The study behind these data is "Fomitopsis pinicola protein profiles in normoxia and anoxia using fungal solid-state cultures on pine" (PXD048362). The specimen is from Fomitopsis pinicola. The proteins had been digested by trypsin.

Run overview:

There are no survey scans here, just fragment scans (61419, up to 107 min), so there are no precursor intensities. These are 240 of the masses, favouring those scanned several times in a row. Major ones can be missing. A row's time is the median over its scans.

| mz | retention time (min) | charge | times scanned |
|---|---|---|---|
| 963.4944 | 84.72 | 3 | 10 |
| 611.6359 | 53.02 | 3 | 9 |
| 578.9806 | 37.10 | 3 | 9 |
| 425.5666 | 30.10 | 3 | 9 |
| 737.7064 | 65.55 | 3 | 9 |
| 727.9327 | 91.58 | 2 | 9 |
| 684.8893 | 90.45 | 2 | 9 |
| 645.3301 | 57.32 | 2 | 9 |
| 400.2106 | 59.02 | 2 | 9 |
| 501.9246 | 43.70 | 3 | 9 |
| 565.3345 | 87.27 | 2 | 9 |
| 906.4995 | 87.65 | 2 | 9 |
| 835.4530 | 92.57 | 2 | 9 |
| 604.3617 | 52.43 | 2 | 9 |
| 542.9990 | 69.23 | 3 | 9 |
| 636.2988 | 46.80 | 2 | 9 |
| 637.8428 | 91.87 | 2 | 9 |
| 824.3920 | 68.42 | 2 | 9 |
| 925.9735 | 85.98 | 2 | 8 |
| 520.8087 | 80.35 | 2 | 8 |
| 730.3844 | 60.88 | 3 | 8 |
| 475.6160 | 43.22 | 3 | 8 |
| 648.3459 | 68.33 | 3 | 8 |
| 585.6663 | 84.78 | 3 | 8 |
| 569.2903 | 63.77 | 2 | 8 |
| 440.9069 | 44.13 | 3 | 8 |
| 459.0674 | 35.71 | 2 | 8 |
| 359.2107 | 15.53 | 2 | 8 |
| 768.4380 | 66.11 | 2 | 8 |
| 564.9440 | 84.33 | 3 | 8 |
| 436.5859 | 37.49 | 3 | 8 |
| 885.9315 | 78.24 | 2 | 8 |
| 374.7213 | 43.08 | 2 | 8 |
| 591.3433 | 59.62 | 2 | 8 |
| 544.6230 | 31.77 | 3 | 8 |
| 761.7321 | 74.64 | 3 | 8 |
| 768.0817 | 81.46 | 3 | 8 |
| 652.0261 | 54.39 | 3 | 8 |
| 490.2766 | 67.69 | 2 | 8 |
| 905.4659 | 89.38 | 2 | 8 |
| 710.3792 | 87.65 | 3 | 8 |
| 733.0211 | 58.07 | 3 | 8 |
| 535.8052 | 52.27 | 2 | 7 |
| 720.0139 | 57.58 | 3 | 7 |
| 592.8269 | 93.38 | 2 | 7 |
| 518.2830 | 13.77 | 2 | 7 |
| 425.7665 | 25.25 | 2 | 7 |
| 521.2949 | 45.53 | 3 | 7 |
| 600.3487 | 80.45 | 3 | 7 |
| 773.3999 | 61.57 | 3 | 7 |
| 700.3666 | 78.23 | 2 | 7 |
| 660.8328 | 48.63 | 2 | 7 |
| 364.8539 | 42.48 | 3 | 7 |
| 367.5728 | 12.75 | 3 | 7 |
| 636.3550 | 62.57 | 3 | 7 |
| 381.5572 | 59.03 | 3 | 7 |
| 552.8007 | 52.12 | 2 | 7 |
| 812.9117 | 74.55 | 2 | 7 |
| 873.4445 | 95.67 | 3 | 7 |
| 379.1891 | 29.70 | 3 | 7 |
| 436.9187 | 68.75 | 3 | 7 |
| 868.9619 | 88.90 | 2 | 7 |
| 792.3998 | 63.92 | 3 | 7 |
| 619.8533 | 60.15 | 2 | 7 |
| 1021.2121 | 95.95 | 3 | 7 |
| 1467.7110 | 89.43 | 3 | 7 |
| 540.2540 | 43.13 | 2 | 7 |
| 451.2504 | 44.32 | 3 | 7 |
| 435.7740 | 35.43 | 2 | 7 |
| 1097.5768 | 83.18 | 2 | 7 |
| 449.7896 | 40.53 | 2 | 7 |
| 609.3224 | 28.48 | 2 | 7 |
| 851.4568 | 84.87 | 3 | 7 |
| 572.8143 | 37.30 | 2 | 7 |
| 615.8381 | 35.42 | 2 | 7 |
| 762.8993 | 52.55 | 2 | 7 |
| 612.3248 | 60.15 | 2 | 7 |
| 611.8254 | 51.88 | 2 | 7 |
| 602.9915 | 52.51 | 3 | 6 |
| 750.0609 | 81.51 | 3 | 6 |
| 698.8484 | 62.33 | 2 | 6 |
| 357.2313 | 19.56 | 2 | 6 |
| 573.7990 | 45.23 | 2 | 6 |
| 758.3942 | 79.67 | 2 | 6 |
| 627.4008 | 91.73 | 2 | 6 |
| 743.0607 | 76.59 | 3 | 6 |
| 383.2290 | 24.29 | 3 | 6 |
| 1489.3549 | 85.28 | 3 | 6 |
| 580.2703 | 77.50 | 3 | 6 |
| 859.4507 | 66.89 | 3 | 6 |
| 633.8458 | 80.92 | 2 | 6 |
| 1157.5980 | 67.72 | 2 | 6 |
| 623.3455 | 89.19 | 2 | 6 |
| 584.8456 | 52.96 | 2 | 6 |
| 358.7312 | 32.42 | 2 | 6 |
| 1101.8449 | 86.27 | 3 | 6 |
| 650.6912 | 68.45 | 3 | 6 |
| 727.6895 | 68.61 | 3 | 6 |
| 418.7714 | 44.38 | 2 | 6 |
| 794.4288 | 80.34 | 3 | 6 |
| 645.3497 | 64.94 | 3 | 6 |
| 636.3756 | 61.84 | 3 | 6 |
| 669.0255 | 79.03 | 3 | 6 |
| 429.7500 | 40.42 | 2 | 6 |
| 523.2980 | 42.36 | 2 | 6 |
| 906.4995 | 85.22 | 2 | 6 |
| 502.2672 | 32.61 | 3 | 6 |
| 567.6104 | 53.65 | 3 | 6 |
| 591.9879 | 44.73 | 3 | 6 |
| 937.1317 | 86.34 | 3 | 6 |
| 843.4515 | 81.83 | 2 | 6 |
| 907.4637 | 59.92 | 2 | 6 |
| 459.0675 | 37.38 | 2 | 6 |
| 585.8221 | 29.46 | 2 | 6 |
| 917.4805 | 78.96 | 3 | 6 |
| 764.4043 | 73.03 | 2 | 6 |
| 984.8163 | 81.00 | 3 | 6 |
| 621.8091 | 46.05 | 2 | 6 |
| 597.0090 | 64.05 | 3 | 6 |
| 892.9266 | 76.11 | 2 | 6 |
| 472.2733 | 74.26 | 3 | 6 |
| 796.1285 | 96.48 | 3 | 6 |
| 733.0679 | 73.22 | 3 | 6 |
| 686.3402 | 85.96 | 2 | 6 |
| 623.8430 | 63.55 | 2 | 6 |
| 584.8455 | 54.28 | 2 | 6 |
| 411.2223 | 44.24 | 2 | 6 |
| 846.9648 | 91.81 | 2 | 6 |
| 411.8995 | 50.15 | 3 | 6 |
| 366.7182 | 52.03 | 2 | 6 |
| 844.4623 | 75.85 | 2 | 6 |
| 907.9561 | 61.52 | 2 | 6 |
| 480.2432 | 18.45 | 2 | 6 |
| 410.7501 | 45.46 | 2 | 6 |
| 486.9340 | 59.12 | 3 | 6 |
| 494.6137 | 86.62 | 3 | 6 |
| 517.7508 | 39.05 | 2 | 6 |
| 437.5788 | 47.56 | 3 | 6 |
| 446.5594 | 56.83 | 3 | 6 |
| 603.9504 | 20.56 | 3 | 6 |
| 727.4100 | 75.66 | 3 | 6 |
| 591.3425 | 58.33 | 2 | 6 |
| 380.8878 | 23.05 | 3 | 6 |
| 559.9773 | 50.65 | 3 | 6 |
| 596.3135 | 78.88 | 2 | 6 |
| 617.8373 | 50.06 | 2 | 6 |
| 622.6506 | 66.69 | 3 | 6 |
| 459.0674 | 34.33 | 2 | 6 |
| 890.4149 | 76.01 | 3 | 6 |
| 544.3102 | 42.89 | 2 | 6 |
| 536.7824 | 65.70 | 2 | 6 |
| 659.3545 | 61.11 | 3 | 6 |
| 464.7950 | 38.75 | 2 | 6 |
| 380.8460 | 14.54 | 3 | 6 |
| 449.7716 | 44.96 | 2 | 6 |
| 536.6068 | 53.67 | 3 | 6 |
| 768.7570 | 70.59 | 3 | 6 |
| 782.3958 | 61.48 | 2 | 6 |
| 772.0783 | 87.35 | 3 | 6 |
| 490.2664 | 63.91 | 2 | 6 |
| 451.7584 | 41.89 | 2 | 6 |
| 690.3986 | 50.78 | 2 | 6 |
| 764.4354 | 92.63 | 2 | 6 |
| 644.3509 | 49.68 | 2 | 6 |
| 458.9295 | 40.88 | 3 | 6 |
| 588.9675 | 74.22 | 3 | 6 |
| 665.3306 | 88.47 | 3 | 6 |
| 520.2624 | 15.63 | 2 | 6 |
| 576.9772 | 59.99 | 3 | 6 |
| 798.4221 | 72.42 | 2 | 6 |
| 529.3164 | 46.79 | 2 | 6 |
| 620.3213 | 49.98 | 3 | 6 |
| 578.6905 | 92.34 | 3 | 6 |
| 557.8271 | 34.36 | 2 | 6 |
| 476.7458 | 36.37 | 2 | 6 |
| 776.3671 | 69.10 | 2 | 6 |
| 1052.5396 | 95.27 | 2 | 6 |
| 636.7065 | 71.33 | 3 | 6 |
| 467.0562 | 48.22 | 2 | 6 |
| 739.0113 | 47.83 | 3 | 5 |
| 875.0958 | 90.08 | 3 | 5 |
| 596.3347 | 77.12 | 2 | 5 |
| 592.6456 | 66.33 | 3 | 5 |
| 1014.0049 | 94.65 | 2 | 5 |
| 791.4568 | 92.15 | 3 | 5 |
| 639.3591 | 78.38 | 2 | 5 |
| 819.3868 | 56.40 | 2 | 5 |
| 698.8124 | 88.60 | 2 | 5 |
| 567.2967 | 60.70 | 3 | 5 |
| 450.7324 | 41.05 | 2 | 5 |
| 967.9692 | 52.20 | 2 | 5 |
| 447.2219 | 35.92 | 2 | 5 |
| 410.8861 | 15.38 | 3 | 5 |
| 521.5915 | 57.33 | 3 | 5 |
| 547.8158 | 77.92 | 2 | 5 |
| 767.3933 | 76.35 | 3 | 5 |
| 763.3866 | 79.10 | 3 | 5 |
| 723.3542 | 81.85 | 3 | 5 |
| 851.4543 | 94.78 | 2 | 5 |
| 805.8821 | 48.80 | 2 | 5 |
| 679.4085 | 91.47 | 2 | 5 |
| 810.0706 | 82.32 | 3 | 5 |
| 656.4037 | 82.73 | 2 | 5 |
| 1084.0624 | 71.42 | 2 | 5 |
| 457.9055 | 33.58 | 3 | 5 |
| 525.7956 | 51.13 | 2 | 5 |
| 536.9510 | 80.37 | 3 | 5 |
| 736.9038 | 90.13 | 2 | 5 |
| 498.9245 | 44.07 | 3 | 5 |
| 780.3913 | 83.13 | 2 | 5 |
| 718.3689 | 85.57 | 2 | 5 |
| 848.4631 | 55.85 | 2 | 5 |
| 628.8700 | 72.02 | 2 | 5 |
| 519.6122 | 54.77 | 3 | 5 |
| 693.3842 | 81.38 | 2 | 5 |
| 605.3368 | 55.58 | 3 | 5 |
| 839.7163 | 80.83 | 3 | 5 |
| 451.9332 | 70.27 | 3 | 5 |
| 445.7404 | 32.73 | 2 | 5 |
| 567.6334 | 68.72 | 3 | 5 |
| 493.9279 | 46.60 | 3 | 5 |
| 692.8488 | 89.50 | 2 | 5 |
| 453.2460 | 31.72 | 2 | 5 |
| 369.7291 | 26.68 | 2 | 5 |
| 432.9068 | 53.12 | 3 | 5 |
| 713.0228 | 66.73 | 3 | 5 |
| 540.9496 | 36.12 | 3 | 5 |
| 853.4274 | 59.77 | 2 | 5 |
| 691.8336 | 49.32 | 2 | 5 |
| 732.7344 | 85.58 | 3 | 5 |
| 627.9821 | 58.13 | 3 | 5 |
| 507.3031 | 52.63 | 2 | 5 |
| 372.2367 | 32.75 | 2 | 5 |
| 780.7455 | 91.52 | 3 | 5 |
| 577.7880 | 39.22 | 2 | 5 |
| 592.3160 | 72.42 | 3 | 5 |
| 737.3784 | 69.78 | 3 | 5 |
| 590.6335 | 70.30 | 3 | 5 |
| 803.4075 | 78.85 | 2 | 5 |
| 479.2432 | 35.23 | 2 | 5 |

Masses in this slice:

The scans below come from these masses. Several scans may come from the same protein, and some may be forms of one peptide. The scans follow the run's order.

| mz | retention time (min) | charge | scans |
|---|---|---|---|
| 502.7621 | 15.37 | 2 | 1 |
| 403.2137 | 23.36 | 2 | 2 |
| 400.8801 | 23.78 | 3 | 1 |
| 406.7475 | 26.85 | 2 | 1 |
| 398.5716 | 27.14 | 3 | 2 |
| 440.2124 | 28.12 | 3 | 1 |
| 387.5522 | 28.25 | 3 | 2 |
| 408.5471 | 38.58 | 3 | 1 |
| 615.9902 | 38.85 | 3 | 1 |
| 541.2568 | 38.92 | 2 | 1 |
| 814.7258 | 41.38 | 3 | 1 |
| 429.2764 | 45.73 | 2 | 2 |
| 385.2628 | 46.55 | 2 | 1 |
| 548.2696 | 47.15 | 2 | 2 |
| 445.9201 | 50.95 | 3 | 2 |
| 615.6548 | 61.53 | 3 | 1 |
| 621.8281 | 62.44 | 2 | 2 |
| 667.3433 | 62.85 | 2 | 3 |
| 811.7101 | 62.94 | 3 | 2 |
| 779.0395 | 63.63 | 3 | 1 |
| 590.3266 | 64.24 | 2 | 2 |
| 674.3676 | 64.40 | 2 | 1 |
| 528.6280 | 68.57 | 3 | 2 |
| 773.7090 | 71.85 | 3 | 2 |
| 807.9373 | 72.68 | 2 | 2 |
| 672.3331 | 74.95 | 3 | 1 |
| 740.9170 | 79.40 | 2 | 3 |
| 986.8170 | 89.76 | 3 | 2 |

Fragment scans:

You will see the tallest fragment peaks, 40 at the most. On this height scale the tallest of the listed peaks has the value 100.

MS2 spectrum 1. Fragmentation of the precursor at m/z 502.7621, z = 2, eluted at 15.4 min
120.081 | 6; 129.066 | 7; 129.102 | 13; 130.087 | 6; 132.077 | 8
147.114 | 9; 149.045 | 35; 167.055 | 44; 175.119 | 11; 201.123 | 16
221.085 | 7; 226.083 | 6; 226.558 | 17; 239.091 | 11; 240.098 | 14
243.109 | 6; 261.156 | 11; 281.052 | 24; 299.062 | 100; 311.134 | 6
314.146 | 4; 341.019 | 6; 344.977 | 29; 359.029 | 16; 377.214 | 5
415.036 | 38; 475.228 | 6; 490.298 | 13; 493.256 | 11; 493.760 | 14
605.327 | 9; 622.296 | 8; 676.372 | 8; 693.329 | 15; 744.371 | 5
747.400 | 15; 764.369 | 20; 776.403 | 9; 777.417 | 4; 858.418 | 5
Possible identities: {"EVFRPDGGK": "55%"}
Matched peaks: imm(F) at 120.081, y1-H2O at 129.102, y1-NH3 at 130.087, y1 at 147.114, a2 at 201.123, y3 at 261.156, p-H2O^2 at 493.760, b6 at 744.371, y7 at 776.403, b8 at 858.418

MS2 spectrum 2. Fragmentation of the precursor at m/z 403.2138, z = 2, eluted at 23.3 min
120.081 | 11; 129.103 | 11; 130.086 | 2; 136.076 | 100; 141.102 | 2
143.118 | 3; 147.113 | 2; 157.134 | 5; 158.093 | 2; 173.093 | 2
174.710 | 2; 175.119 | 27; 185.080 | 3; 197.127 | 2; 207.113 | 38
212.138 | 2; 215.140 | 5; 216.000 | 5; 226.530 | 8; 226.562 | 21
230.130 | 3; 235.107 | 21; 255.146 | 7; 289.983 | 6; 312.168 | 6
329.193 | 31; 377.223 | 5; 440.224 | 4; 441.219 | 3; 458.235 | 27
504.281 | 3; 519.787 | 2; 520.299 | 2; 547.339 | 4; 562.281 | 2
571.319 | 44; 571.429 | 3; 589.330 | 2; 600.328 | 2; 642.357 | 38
Possible identities: {"YAIEGPR": "99%"}
Matched peaks: imm(Y) at 136.076, y1-NH3 at 158.093, y1 at 175.119, a2 at 207.113, b2 at 235.107, y2-NH3 at 255.146, y3-NH3 at 312.168, y3 at 329.193, y4-H2O at 440.224, y4 at 458.235, y5 at 571.319, y6 at 642.357

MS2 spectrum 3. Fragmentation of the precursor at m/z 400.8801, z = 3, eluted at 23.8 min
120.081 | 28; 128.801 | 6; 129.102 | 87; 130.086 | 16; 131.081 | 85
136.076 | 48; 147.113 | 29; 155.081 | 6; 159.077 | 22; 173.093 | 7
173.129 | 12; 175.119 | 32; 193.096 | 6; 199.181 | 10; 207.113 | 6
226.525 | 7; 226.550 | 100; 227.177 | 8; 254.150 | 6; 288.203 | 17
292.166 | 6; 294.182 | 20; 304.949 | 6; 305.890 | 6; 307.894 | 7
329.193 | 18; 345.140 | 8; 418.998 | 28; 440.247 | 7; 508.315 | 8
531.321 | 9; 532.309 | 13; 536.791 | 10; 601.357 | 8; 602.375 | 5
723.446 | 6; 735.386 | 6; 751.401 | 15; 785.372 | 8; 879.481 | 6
Possible identities: {"SAYKQDTIFK": "95%"}
Matched peaks: imm(F) at 120.081, y1-H2O at 129.102, y1-NH3 at 130.086, a2 at 131.081, imm(Y) at 136.076, y1 at 147.113, b2 at 159.077, y2 at 294.182, internal QDT at 345.140, y7^2 at 440.247, y4 at 508.315, y6 at 751.401

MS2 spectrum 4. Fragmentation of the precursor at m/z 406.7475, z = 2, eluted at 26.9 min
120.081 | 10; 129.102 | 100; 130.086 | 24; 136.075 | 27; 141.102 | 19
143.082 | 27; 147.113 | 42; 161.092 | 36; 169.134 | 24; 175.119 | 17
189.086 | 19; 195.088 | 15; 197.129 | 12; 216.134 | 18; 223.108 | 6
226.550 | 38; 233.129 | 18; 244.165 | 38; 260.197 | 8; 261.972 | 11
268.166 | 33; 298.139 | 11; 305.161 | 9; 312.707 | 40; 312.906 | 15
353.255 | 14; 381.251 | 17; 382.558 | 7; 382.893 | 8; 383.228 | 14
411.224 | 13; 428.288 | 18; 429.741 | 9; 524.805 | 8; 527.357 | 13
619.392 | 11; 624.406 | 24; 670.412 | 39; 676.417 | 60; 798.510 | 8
Possible identities: {"STPVALPK": "98%"}
Matched peaks: y1-H2O at 129.102, y1-NH3 at 130.086, y1 at 147.113, a2 at 161.092, b2 at 189.086, y2 at 244.165, internal PVA at 268.166, y6^2 at 312.707, internal PVAL at 381.251, y4 at 428.288, y5 at 527.357, y6 at 624.406

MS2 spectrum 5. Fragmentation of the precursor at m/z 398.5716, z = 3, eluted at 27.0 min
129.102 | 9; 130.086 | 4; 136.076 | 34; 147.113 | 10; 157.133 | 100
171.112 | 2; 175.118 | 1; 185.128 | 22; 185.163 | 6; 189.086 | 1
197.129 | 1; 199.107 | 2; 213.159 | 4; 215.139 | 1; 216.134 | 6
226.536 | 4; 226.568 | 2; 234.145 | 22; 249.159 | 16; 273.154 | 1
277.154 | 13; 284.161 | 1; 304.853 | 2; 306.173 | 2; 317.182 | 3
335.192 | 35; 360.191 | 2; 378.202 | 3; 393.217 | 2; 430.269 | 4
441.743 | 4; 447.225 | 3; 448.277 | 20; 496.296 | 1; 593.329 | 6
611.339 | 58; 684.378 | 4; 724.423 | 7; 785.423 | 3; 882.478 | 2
Possible identities: {"VLVPTSTHIAR": "90%"}
Matched peaks: y1 at 175.118, a2 at 185.163, b2 at 213.159, y7^2 at 393.217, y8^2 at 441.743, y4 at 496.296, y6 at 684.378, y7 at 785.423, y8 at 882.478
Further peaks fit a co-eluting peptide: ALYLTSK [z=2] - y1 at 147.113, b2 at 185.128, y2 at 234.145, y3 at 335.192, y4 at 448.277, y5 at 611.339, y6 at 724.423

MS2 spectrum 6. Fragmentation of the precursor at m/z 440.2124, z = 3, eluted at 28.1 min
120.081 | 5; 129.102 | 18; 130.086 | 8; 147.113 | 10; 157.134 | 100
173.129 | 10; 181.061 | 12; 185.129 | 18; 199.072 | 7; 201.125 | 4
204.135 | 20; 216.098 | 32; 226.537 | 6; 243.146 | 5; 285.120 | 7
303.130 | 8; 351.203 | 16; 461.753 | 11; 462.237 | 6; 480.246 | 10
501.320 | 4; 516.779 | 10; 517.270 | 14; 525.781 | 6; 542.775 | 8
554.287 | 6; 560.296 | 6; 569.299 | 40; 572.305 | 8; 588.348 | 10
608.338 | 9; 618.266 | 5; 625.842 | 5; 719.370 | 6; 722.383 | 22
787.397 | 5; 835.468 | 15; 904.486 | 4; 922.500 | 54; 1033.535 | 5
Possible identities: unassigned

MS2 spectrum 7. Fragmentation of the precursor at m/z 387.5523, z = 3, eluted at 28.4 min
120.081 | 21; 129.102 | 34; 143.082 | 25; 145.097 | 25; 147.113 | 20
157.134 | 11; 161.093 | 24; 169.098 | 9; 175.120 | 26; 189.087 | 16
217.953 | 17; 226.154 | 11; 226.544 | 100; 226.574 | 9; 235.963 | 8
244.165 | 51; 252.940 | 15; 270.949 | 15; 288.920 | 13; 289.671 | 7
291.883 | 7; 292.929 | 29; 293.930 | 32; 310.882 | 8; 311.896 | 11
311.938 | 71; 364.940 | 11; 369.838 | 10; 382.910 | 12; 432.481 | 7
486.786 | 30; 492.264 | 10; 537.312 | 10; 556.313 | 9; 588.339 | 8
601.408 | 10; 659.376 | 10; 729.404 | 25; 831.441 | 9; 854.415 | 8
Possible identities: {"STFRLPTNPK": "99%"}
Matched peaks: imm(F) at 120.081, y1-H2O at 129.102, y1 at 147.113, a2 at 161.093, b2 at 189.087, y2-H2O at 226.154, y2 at 244.165, y8^2 at 486.786, b4 at 492.264, y9^2 at 537.312, y5 at 556.313

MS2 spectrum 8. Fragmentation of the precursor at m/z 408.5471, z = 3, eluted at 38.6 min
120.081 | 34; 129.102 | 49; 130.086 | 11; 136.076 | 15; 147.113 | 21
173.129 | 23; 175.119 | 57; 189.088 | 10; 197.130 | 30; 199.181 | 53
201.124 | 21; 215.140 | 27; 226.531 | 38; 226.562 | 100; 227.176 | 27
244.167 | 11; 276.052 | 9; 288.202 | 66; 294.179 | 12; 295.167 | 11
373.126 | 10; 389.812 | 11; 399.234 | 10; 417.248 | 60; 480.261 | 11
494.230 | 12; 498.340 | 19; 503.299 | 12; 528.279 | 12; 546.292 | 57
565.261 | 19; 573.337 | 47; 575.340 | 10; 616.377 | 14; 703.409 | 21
Possible identities: {"KYSDALEELR": "99%"}
Matched peaks: imm(Y) at 136.076, y1 at 175.119, y2 at 288.202, y3-H2O at 399.234, y3 at 417.248, b4 at 494.230, y4-H2O at 528.279, y4 at 546.292, b5 at 565.261

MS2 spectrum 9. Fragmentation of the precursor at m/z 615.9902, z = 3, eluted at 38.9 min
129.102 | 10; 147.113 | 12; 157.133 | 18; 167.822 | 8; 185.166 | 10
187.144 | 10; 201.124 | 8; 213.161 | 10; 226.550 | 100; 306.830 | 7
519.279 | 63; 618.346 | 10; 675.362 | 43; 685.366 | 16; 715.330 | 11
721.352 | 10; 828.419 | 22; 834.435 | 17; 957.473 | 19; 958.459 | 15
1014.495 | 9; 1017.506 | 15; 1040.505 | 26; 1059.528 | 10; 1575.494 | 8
Possible identities: {"ESARPSSLETIGVPSTSK": "90%"}
Matched peaks: y1-H2O at 129.102, y1 at 147.113, internal SL at 201.124, y5 at 519.279, y6 at 618.346, y7 at 675.362, b7 at 715.330, b8 at 828.419, b9 at 957.473, b10-H2O at 1040.505

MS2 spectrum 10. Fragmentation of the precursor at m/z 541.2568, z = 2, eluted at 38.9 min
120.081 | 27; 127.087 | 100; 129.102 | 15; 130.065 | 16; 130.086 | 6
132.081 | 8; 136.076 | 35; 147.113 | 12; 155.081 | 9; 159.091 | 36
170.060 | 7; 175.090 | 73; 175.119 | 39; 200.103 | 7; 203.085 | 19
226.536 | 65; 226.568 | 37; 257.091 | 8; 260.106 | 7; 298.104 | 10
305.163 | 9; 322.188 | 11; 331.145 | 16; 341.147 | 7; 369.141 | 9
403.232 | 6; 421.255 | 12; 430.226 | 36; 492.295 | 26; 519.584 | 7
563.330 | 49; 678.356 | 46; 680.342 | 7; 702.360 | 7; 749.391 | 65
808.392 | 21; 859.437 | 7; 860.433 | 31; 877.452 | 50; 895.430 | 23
Possible identities: {"WSGANYIDR": "99%"}
Matched peaks: imm(Y) at 136.076, imm(W) at 159.091, y1 at 175.119, b3 at 331.145, y3 at 403.232, y5 at 680.342, y7 at 808.392, y8 at 895.430
Further peaks fit a co-eluting peptide: AMQADAAVFR [z=2] - b2 at 203.085, y2 at 322.188, y3 at 421.255, y4 at 492.295, y5 at 563.330, y6 at 678.356, y8 at 877.452

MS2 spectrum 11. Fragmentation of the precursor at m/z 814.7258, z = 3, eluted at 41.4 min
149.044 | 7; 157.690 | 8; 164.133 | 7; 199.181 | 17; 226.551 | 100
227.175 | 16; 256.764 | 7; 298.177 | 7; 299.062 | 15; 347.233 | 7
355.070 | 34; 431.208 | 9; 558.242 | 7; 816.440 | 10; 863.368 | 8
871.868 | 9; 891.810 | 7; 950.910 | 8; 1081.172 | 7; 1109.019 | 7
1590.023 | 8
Possible identities: {"ILTTLSAGSSSTSSTGKDSTEHQF": "60%"}
Matched peaks: a2 at 199.181, b2 at 227.175, y3 at 431.208, y7 at 863.368, y17^2 at 871.868, y19^2 at 950.910

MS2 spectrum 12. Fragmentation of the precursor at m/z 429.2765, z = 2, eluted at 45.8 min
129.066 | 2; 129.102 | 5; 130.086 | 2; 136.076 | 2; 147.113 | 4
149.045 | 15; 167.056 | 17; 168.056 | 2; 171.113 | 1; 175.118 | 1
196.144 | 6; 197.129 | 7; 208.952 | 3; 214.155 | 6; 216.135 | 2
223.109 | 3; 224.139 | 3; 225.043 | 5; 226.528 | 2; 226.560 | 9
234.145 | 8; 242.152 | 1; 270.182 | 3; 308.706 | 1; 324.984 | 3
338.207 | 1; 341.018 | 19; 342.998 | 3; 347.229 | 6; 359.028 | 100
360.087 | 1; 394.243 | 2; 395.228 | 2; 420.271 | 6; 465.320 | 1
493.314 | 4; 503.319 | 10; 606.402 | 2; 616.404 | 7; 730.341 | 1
Possible identities: {"QILGVLSK": "99%"}
Matched peaks: y1-H2O at 129.102, y1-NH3 at 130.086, y1 at 147.113, a2 at 214.155, y2-H2O at 216.135, b2-H2O at 224.139, y2 at 234.145, b2 at 242.152, internal LGV at 270.182, y6^2 at 308.706, b3-NH3 at 338.207, y3 at 347.229, b4-H2O at 394.243, b4-NH3 at 395.228, p-H2O^2 at 420.271, b5-H2O at 493.314, y5 at 503.319, b6-H2O at 606.402, y6 at 616.404

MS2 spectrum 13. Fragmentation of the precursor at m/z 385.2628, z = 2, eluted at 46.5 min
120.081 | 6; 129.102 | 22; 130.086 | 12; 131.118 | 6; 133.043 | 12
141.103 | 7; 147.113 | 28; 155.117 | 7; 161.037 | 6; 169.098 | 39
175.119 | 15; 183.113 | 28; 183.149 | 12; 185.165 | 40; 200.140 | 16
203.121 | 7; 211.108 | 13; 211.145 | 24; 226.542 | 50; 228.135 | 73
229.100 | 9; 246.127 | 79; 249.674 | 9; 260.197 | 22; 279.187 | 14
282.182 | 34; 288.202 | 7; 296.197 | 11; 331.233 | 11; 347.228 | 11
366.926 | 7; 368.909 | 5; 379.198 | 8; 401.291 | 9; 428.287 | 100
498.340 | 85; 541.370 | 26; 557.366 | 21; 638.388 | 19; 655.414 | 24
Possible identities: unknown

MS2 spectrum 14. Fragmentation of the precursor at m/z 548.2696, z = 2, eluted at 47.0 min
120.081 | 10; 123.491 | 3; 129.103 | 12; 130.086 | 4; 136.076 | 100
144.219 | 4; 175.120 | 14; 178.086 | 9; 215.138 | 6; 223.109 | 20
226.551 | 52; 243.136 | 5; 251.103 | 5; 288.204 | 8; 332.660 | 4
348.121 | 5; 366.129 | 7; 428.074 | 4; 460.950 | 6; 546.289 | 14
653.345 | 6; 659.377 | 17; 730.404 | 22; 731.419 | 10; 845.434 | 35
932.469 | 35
Against scan 8, this peptide measures about 128.09 Da lighter. Shared peaks include scan 8's y1, y2 and y4. Shifted by that mass: scan 8's b4 to 366.129 (b3 here).
Possible identities: {"YSDALEELR": "99%"}
Matched peaks: imm(Y) at 136.076, y1 at 175.120, internal LE-CO at 215.138, a2 at 223.109, internal LE at 243.136, b2 at 251.103, y2 at 288.204, b3-H2O at 348.121, b3 at 366.129, y4 at 546.289, y5 at 659.377, y6 at 730.404, y7 at 845.434, y8 at 932.469

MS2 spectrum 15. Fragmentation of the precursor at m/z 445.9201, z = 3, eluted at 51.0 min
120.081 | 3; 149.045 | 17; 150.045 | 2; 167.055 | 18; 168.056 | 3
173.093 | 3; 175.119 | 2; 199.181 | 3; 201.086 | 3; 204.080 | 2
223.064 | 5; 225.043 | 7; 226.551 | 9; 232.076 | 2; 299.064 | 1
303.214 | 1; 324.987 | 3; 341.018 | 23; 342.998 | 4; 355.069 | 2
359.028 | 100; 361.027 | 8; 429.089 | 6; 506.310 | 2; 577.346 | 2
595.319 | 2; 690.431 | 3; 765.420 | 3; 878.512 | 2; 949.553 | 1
Possible identities: {"LLC[+57.0215]ALGLYEKR": "90%"}
Matched peaks: y1 at 175.119, a2 at 199.181, y2 at 303.214, y4 at 595.319, y6 at 765.420, y7 at 878.512, y8 at 949.553

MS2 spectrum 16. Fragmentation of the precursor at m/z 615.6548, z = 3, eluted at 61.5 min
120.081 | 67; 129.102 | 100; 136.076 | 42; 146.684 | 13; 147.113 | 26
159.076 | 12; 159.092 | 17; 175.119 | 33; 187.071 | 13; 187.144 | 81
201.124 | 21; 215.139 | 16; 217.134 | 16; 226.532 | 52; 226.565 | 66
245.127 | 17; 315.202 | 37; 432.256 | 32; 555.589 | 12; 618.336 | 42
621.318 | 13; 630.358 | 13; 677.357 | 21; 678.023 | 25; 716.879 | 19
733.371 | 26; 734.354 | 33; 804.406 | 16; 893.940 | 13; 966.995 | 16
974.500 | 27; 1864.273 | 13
Possible identities: {"TIEKNGVEGLADWGSIR": "90%"}
Matched peaks: imm(W) at 159.092, y1 at 175.119, a2 at 187.144, b2 at 215.139, y4 at 432.256, y5 at 618.336, y12-H2O^2 at 621.318, y6 at 733.371, y7 at 804.406, y9 at 974.500

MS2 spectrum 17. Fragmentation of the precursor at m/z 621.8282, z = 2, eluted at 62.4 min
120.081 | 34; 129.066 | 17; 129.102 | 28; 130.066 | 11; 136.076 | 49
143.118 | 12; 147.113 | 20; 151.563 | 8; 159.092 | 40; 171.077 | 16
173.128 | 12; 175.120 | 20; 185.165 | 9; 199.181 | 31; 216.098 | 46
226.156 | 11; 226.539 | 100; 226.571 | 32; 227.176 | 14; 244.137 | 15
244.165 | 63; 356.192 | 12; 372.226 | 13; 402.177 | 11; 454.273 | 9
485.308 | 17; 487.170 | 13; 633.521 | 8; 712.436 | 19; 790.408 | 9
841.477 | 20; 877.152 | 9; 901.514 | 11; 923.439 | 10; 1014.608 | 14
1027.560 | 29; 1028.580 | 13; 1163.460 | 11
Possible identities: {"TNWENIAGLPK": "99%"}
Matched peaks: y1-H2O at 129.102, y1 at 147.113, imm(W) at 159.092, b2 at 216.098, y2-H2O at 226.156, y2 at 244.165, internal NIAG at 356.192, b3 at 402.177, y5 at 485.308, y7 at 712.436, y8 at 841.477, y9 at 1027.560

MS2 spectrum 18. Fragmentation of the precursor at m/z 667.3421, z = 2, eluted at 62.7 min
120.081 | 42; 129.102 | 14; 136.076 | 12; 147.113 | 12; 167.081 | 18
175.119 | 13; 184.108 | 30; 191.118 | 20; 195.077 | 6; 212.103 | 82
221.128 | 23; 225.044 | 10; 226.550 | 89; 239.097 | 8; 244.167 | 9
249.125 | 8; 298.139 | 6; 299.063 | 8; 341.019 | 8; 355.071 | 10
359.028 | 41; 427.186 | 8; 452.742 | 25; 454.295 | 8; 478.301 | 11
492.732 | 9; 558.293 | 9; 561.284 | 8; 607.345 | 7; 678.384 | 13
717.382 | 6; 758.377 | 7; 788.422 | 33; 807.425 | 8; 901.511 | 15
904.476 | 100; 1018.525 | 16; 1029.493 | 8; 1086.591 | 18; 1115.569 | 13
Possible identities: {"FAPNPEAEAFLK": "99%"}
Matched peaks: imm(F) at 120.081, y1-H2O at 129.102, y1 at 147.113, a2 at 191.118, internal PEA at 298.139, y8^2 at 452.742, y4 at 478.301, y10^2 at 558.293, y5 at 607.345, y6 at 678.384, y7 at 807.425, y8 at 904.476, y9 at 1018.525, y10 at 1115.569

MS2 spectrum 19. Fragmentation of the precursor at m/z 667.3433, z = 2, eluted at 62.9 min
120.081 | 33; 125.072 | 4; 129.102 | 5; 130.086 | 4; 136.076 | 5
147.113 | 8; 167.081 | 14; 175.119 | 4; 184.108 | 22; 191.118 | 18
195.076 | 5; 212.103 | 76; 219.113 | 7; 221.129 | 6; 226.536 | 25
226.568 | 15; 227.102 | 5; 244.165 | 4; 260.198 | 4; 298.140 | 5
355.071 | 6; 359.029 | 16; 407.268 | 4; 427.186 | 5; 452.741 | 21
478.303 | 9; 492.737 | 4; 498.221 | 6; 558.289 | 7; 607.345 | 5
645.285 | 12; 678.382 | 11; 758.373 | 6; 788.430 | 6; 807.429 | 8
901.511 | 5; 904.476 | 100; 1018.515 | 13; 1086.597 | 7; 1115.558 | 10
Same precursor as scan 18 and at about the same time. Recurring here: that scan's y5, y6, y7, y8, y8^2, y9, y10 and y10^2.
Possible identities: {"FAPNPEAEAFLK": "99%"}
Matched peaks: imm(F) at 120.081, y1-H2O at 129.102, y1-NH3 at 130.086, y1 at 147.113, internal PN-CO at 184.108, a2 at 191.118, internal PN at 212.103, b2 at 219.113, internal PE at 227.102, y2 at 260.198, internal PEA at 298.140, y3 at 407.268, internal PEAE at 427.186, y8^2 at 452.741, y4 at 478.303, internal PEAEA at 498.221, y10^2 at 558.289, y5 at 607.345, internal PEAEAF at 645.285, y6 at 678.382, y7 at 807.429, y8 at 904.476, y9 at 1018.515, y10 at 1115.558

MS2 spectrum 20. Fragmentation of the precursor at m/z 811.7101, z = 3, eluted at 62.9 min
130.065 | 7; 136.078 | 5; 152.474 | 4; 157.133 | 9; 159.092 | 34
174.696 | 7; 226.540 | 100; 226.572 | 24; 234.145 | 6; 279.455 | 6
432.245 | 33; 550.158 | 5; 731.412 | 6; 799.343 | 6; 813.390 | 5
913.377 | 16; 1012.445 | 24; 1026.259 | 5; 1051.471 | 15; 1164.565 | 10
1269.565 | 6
Possible identities: {"HTNPEYGNVWALGDC[+57.0215]SSLPTSK": "90%"}
Matched peaks: imm(Y) at 136.078, y3-H2O^2 at 159.092, y2 at 234.145, y4 at 432.245, b7 at 799.343, b8 at 913.377, b9 at 1012.445, y10 at 1051.471, y11 at 1164.565, b11 at 1269.565

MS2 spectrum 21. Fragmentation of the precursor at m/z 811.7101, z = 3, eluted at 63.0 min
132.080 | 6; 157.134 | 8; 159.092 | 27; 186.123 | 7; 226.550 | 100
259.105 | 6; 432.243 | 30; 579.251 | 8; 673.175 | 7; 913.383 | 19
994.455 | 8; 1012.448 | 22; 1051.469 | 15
Same precursor as scan 20 and at about the same time. Shared peaks include that scan's b8, b9, y4 and y10.
Possible identities: {"HTNPEYGNVWALGDC[+57.0215]SSLPTSK": "90%"}
Matched peaks: y3-H2O^2 at 159.092, y4 at 432.243, b5 at 579.251, b8 at 913.383, y9 at 994.455, b9 at 1012.448, y10 at 1051.469

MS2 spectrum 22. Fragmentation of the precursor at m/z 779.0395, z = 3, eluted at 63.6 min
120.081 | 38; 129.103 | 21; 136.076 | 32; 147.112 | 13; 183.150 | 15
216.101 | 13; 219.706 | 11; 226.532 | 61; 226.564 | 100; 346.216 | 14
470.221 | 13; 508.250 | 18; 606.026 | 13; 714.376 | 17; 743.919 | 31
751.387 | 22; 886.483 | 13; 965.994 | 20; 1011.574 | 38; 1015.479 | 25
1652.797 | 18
Possible identities: {"TGRGDQVSVDFYTGTPGM[+15.9949]FGVK": "60%"}
Matched peaks: imm(F) at 120.081, y1-H2O at 129.103, imm(Y) at 136.076, y1 at 147.112, b10^2 at 508.250, y7 at 751.387, b10 at 1015.479

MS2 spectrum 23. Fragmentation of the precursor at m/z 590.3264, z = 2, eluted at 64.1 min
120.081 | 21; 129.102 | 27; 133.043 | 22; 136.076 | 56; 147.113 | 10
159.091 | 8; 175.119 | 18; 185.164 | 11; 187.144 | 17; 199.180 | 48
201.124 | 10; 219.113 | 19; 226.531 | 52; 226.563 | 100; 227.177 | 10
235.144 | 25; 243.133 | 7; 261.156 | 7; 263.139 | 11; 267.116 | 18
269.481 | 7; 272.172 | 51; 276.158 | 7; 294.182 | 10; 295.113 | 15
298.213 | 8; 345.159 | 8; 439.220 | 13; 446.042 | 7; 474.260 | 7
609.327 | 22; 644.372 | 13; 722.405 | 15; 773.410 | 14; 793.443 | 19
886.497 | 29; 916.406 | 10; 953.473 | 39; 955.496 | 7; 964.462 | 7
Against scan 15, the neutral mass is about 156.10 Da lighter. Moved by the same mass: that scan's y2 to 147.113 (y1 here), y4 to 439.220 (y3 here), y6 to 609.327 (y5 here), y7 to 722.405 (y6 here), y8 to 793.443 (y7 here).
Possible identities: {"LLC[+57.0215]ALGLYEK": "99%"}
Matched peaks: y1-H2O at 129.102, imm(C(cam)) at 133.043, imm(Y) at 136.076, y1 at 147.113, a2 at 199.180, b2 at 227.177, y2 at 276.158, internal LC[+57.0215]A at 345.159, y3 at 439.220, y5 at 609.327, y6 at 722.405, y7 at 793.443, b8-H2O at 886.497, y8 at 953.473

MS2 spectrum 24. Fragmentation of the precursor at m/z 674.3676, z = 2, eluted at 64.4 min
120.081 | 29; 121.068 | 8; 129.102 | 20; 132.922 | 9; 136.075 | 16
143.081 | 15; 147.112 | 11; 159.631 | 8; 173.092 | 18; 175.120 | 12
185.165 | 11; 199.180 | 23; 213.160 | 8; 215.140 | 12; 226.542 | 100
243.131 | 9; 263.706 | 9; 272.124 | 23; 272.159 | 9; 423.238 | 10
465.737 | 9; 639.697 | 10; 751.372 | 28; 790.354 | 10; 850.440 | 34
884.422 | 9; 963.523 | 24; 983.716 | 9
Possible identities: {"AAEILVAEQFTR": "99%"}
Matched peaks: imm(F) at 120.081, b2 at 143.081, y1 at 175.120, b3 at 272.124, y3 at 423.238, y6 at 751.372, y7 at 850.440, y8 at 963.523

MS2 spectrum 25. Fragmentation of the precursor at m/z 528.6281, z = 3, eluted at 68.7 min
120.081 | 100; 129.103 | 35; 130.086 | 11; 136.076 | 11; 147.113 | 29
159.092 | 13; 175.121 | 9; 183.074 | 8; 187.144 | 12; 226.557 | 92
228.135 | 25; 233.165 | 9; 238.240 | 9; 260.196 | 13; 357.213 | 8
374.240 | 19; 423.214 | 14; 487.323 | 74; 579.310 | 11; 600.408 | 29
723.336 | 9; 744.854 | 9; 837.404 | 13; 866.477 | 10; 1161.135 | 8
Possible identities: {"WVHGVGSNFILNLK": "99%"}
Matched peaks: imm(F) at 120.081, y1-H2O at 129.103, y1-NH3 at 130.086, y1 at 147.113, imm(W) at 159.092, internal LN at 228.135, y2 at 260.196, y3-NH3 at 357.213, y3 at 374.240, b3 at 423.214, y4 at 487.323, b5 at 579.310, y5 at 600.408, b8 at 837.404

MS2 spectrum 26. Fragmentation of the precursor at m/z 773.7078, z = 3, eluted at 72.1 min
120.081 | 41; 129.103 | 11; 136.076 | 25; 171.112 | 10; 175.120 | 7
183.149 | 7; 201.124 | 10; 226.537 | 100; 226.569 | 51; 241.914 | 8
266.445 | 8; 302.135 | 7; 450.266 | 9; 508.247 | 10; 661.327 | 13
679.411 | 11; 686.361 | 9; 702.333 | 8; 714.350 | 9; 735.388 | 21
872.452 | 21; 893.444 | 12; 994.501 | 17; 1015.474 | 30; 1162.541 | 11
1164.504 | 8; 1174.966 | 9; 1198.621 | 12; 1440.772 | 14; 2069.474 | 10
Possible identities: {"TGRGDQVSVDFYTGTPGMFGVK": "90%"}
Matched peaks: imm(F) at 120.081, y1-H2O at 129.103, imm(Y) at 136.076, internal SVD at 302.135, y4 at 450.266, b10^2 at 508.247, b7 at 714.350, y7 at 735.388, y9 at 893.444, y10 at 994.501, b10 at 1015.474, b11 at 1162.541

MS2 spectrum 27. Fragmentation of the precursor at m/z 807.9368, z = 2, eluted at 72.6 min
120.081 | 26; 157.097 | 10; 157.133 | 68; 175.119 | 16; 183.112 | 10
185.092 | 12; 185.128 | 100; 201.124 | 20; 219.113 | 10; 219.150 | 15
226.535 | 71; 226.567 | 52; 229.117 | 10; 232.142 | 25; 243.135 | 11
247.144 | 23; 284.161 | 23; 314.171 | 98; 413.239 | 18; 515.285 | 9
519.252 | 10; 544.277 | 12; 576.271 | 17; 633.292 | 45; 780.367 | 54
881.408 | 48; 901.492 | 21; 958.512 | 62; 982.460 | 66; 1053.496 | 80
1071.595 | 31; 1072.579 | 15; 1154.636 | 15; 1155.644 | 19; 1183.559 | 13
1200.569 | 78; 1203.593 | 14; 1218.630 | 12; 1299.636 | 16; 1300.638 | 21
Possible identities: {"SPVIM[+15.9949]IGPGTGVAPFR": "90%"}
Matched peaks: imm(F) at 120.081, a2 at 157.097, y1 at 175.119, b2 at 185.092, b3 at 284.161, b5 at 544.277, y9 at 901.492, y10 at 958.512, y11 at 1071.595, y12-CH4SO at 1154.636, y12-CH4SO+i at 1155.644, y12 at 1218.630
Further peaks fit a co-eluting peptide: ALEVFATTFGGSAEGR [z=2] - b2 at 185.128, y2 at 232.142, b3 at 314.171, b4 at 413.239, y5 at 519.252, y6 at 576.271, y7 at 633.292, y8 at 780.367, y9 at 881.408, y10 at 982.460, y11 at 1053.496, y12 at 1200.569, y13 at 1299.636

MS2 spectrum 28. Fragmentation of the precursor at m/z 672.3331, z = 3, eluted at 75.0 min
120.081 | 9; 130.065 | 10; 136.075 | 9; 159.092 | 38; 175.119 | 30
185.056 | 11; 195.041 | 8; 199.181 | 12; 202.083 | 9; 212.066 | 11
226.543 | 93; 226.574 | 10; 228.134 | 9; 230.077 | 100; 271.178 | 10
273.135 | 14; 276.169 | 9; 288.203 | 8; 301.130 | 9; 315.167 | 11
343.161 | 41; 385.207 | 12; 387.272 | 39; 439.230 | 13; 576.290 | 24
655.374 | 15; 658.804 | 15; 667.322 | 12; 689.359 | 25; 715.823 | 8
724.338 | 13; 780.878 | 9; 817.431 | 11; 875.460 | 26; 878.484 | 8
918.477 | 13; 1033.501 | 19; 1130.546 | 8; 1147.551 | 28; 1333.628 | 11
Possible identities: {"NSPLADEAGWVSVDQGTLR": "90%"}
Matched peaks: imm(W) at 159.092, y1 at 175.119, b2-NH3 at 185.056, b2 at 202.083, y2-NH3 at 271.178, y2 at 288.203, y6 at 689.359, y8 at 875.460
Further peaks fit a co-eluting peptide: DNLILNWNDTQLHYTR [z=3] - b2 at 230.077, y2 at 276.169, b3 at 343.161, y3 at 439.230, y4 at 576.290, y6 at 817.431, y7 at 918.477, y8 at 1033.501, y9 at 1147.551, y10 at 1333.628

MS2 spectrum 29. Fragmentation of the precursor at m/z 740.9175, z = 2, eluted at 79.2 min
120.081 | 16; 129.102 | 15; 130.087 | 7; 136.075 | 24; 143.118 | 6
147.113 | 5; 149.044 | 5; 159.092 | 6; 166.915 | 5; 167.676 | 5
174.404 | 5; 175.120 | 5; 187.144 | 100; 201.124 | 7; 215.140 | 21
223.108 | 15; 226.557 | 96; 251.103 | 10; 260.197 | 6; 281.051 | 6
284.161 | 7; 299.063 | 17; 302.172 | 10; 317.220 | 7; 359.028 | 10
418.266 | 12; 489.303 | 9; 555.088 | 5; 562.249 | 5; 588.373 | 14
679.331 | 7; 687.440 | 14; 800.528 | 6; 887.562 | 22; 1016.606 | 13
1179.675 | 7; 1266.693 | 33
Possible identities: {"TISYESLVVATGLK": "99%"}
Matched peaks: y1-H2O at 129.102, y1-NH3 at 130.087, imm(Y) at 136.075, y1 at 147.113, a2 at 187.144, internal IS at 201.124, b2 at 215.140, internal SY-CO at 223.108, internal SY at 251.103, y2 at 260.197, b3-H2O at 284.161, b3 at 302.172, y3 at 317.220, y4 at 418.266, y5 at 489.303, y6 at 588.373, y7 at 687.440, y8 at 800.528, y9 at 887.562, y10 at 1016.606, y11 at 1179.675, y12 at 1266.693

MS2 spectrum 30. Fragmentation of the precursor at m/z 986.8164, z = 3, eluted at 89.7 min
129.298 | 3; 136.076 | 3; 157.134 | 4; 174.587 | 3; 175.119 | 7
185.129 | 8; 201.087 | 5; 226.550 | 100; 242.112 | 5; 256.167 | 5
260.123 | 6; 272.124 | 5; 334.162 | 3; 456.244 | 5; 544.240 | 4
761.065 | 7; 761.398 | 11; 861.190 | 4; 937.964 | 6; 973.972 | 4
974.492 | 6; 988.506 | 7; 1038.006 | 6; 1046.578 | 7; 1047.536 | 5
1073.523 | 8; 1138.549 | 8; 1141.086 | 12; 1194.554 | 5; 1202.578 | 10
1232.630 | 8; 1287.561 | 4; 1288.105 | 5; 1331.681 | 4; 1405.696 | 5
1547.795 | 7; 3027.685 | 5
Possible identities: {"ALAEAVEEAEAGGASAAEVGKVESEWLER": "90%"}
Matched peaks: a2 at 157.134, y1 at 175.119, b2 at 185.129, b3 at 256.167, internal AEA at 272.124, b5 at 456.244, y18^2 at 937.964, y20^2 at 1038.006, y21^2 at 1073.523, y23^2 at 1202.578, y10 at 1232.630, y11 at 1331.681

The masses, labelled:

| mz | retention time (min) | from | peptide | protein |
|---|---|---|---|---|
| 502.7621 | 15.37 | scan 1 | EVFRPDGGK (uncertain) | NADPH--cytochrome P450 reductase (S8EQ94), if the peptide is right |
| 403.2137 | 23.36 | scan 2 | YAIEGPR | NADPH--cytochrome P450 reductase (S8EQ94) |
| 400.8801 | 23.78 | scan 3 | SAYKQDTIFK | NADPH--cytochrome P450 reductase (S8EQ94) |
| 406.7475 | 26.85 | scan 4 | STPVALPK | NADPH--cytochrome P450 reductase (S8EQ94) |
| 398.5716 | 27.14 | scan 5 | VLVPTSTHIAR | Isocitrate lyase (S8EJF0) |
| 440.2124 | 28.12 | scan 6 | unlabelled | - |
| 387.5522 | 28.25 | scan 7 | STFRLPTNPK | NADPH--cytochrome P450 reductase (S8EQ94) |
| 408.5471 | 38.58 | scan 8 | KYSDALEELR | Sulfide:quinone oxidoreductase, mitochondrial (S8ESX1) |
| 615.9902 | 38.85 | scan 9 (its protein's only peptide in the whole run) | ESARPSSLETIGVPSTSK | Coatomer subunit gamma (A0A165TC04) (rests on one peptide) |
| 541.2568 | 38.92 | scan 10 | WSGANYIDR | Isocitrate lyase (S8EJF0) |
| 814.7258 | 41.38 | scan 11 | ILTTLSAGSSSTSSTGKDSTEHQF (uncertain) | Isocitrate lyase (S8EJF0), if the peptide is right |
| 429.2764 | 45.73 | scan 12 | QILGVLSK | NADPH--cytochrome P450 reductase (S8EQ94) |
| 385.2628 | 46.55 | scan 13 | unlabelled | - |
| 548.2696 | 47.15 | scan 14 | YSDALEELR | Sulfide:quinone oxidoreductase, mitochondrial (S8ESX1) |
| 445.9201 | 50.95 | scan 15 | LLC[+57.0215]ALGLYEKR | NADPH--cytochrome P450 reductase (S8EQ94) |
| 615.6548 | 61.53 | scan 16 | TIEKNGVEGLADWGSIR | NADPH--cytochrome P450 reductase (S8EQ94) |
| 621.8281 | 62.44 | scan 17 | TNWENIAGLPK | Sulfide:quinone oxidoreductase, mitochondrial (S8ESX1) |
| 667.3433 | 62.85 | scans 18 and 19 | FAPNPEAEAFLK | NADPH--cytochrome P450 reductase (S8EQ94) |
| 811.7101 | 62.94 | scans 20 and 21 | HTNPEYGNVWALGDC[+57.0215]SSLPTSK | Sulfide:quinone oxidoreductase, mitochondrial (S8ESX1) |
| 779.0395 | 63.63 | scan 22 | TGRGDQVSVDFYTGTPGM[+15.9949]FGVK (uncertain) | Sulfide:quinone oxidoreductase, mitochondrial (S8ESX1), if the peptide is right |
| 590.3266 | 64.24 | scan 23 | LLC[+57.0215]ALGLYEK | NADPH--cytochrome P450 reductase (S8EQ94) |
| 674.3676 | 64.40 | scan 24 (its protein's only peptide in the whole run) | AAEILVAEQFTR | E3 ubiquitin-protein ligase listerin (S8F8J1) (rests on one peptide) |
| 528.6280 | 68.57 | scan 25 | WVHGVGSNFILNLK | NADPH--cytochrome P450 reductase (S8EQ94) |
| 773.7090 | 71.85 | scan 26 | TGRGDQVSVDFYTGTPGMFGVK | Sulfide:quinone oxidoreductase, mitochondrial (S8ESX1) |
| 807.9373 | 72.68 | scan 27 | SPVIM[+15.9949]IGPGTGVAPFR | NADPH--cytochrome P450 reductase (S8EQ94) |
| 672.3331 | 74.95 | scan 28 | NSPLADEAGWVSVDQGTLR | Sulfide:quinone oxidoreductase, mitochondrial (S8ESX1) |
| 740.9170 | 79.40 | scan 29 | TISYESLVVATGLK | Sulfide:quinone oxidoreductase, mitochondrial (S8ESX1) |
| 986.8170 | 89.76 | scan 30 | ALAEAVEEAEAGGASAAEVGKVESEWLER | Isocitrate lyase (S8EJF0) |

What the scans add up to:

- Scans 2, 3, 4, 7, 12, 15, 16, 18, 19, 23, 25 and 27: 11 peptides of NADPH--cytochrome P450 reductase (FOMPIDRAFT_159000, S8EQ94, Fomitopsis schrenkii). These scans cover residues 33-40, 322-332, 373-392, 489-502, 531-547, 555-580 and 593-609 of its 732 residues. Scan 1 may belong here too.
- Scans 5, 10 and 30: 3 peptides of Isocitrate lyase (FOMPIDRAFT_1022413, S8EJF0, Fomitopsis schrenkii). These scans cover residues 252-262, 316-344 and 547-555 of its 579 residues. Scan 11 may belong here too.
- Scans 8, 14, 17, 20, 21, 26, 28 and 29: 7 peptides of Sulfide:quinone oxidoreductase, mitochondrial (FOMPIDRAFT_148205, S8ESX1, Fomitopsis schrenkii). These scans cover residues 132-156, 218-249 and 303-343 of its 457 residues. Scan 22 may belong here too.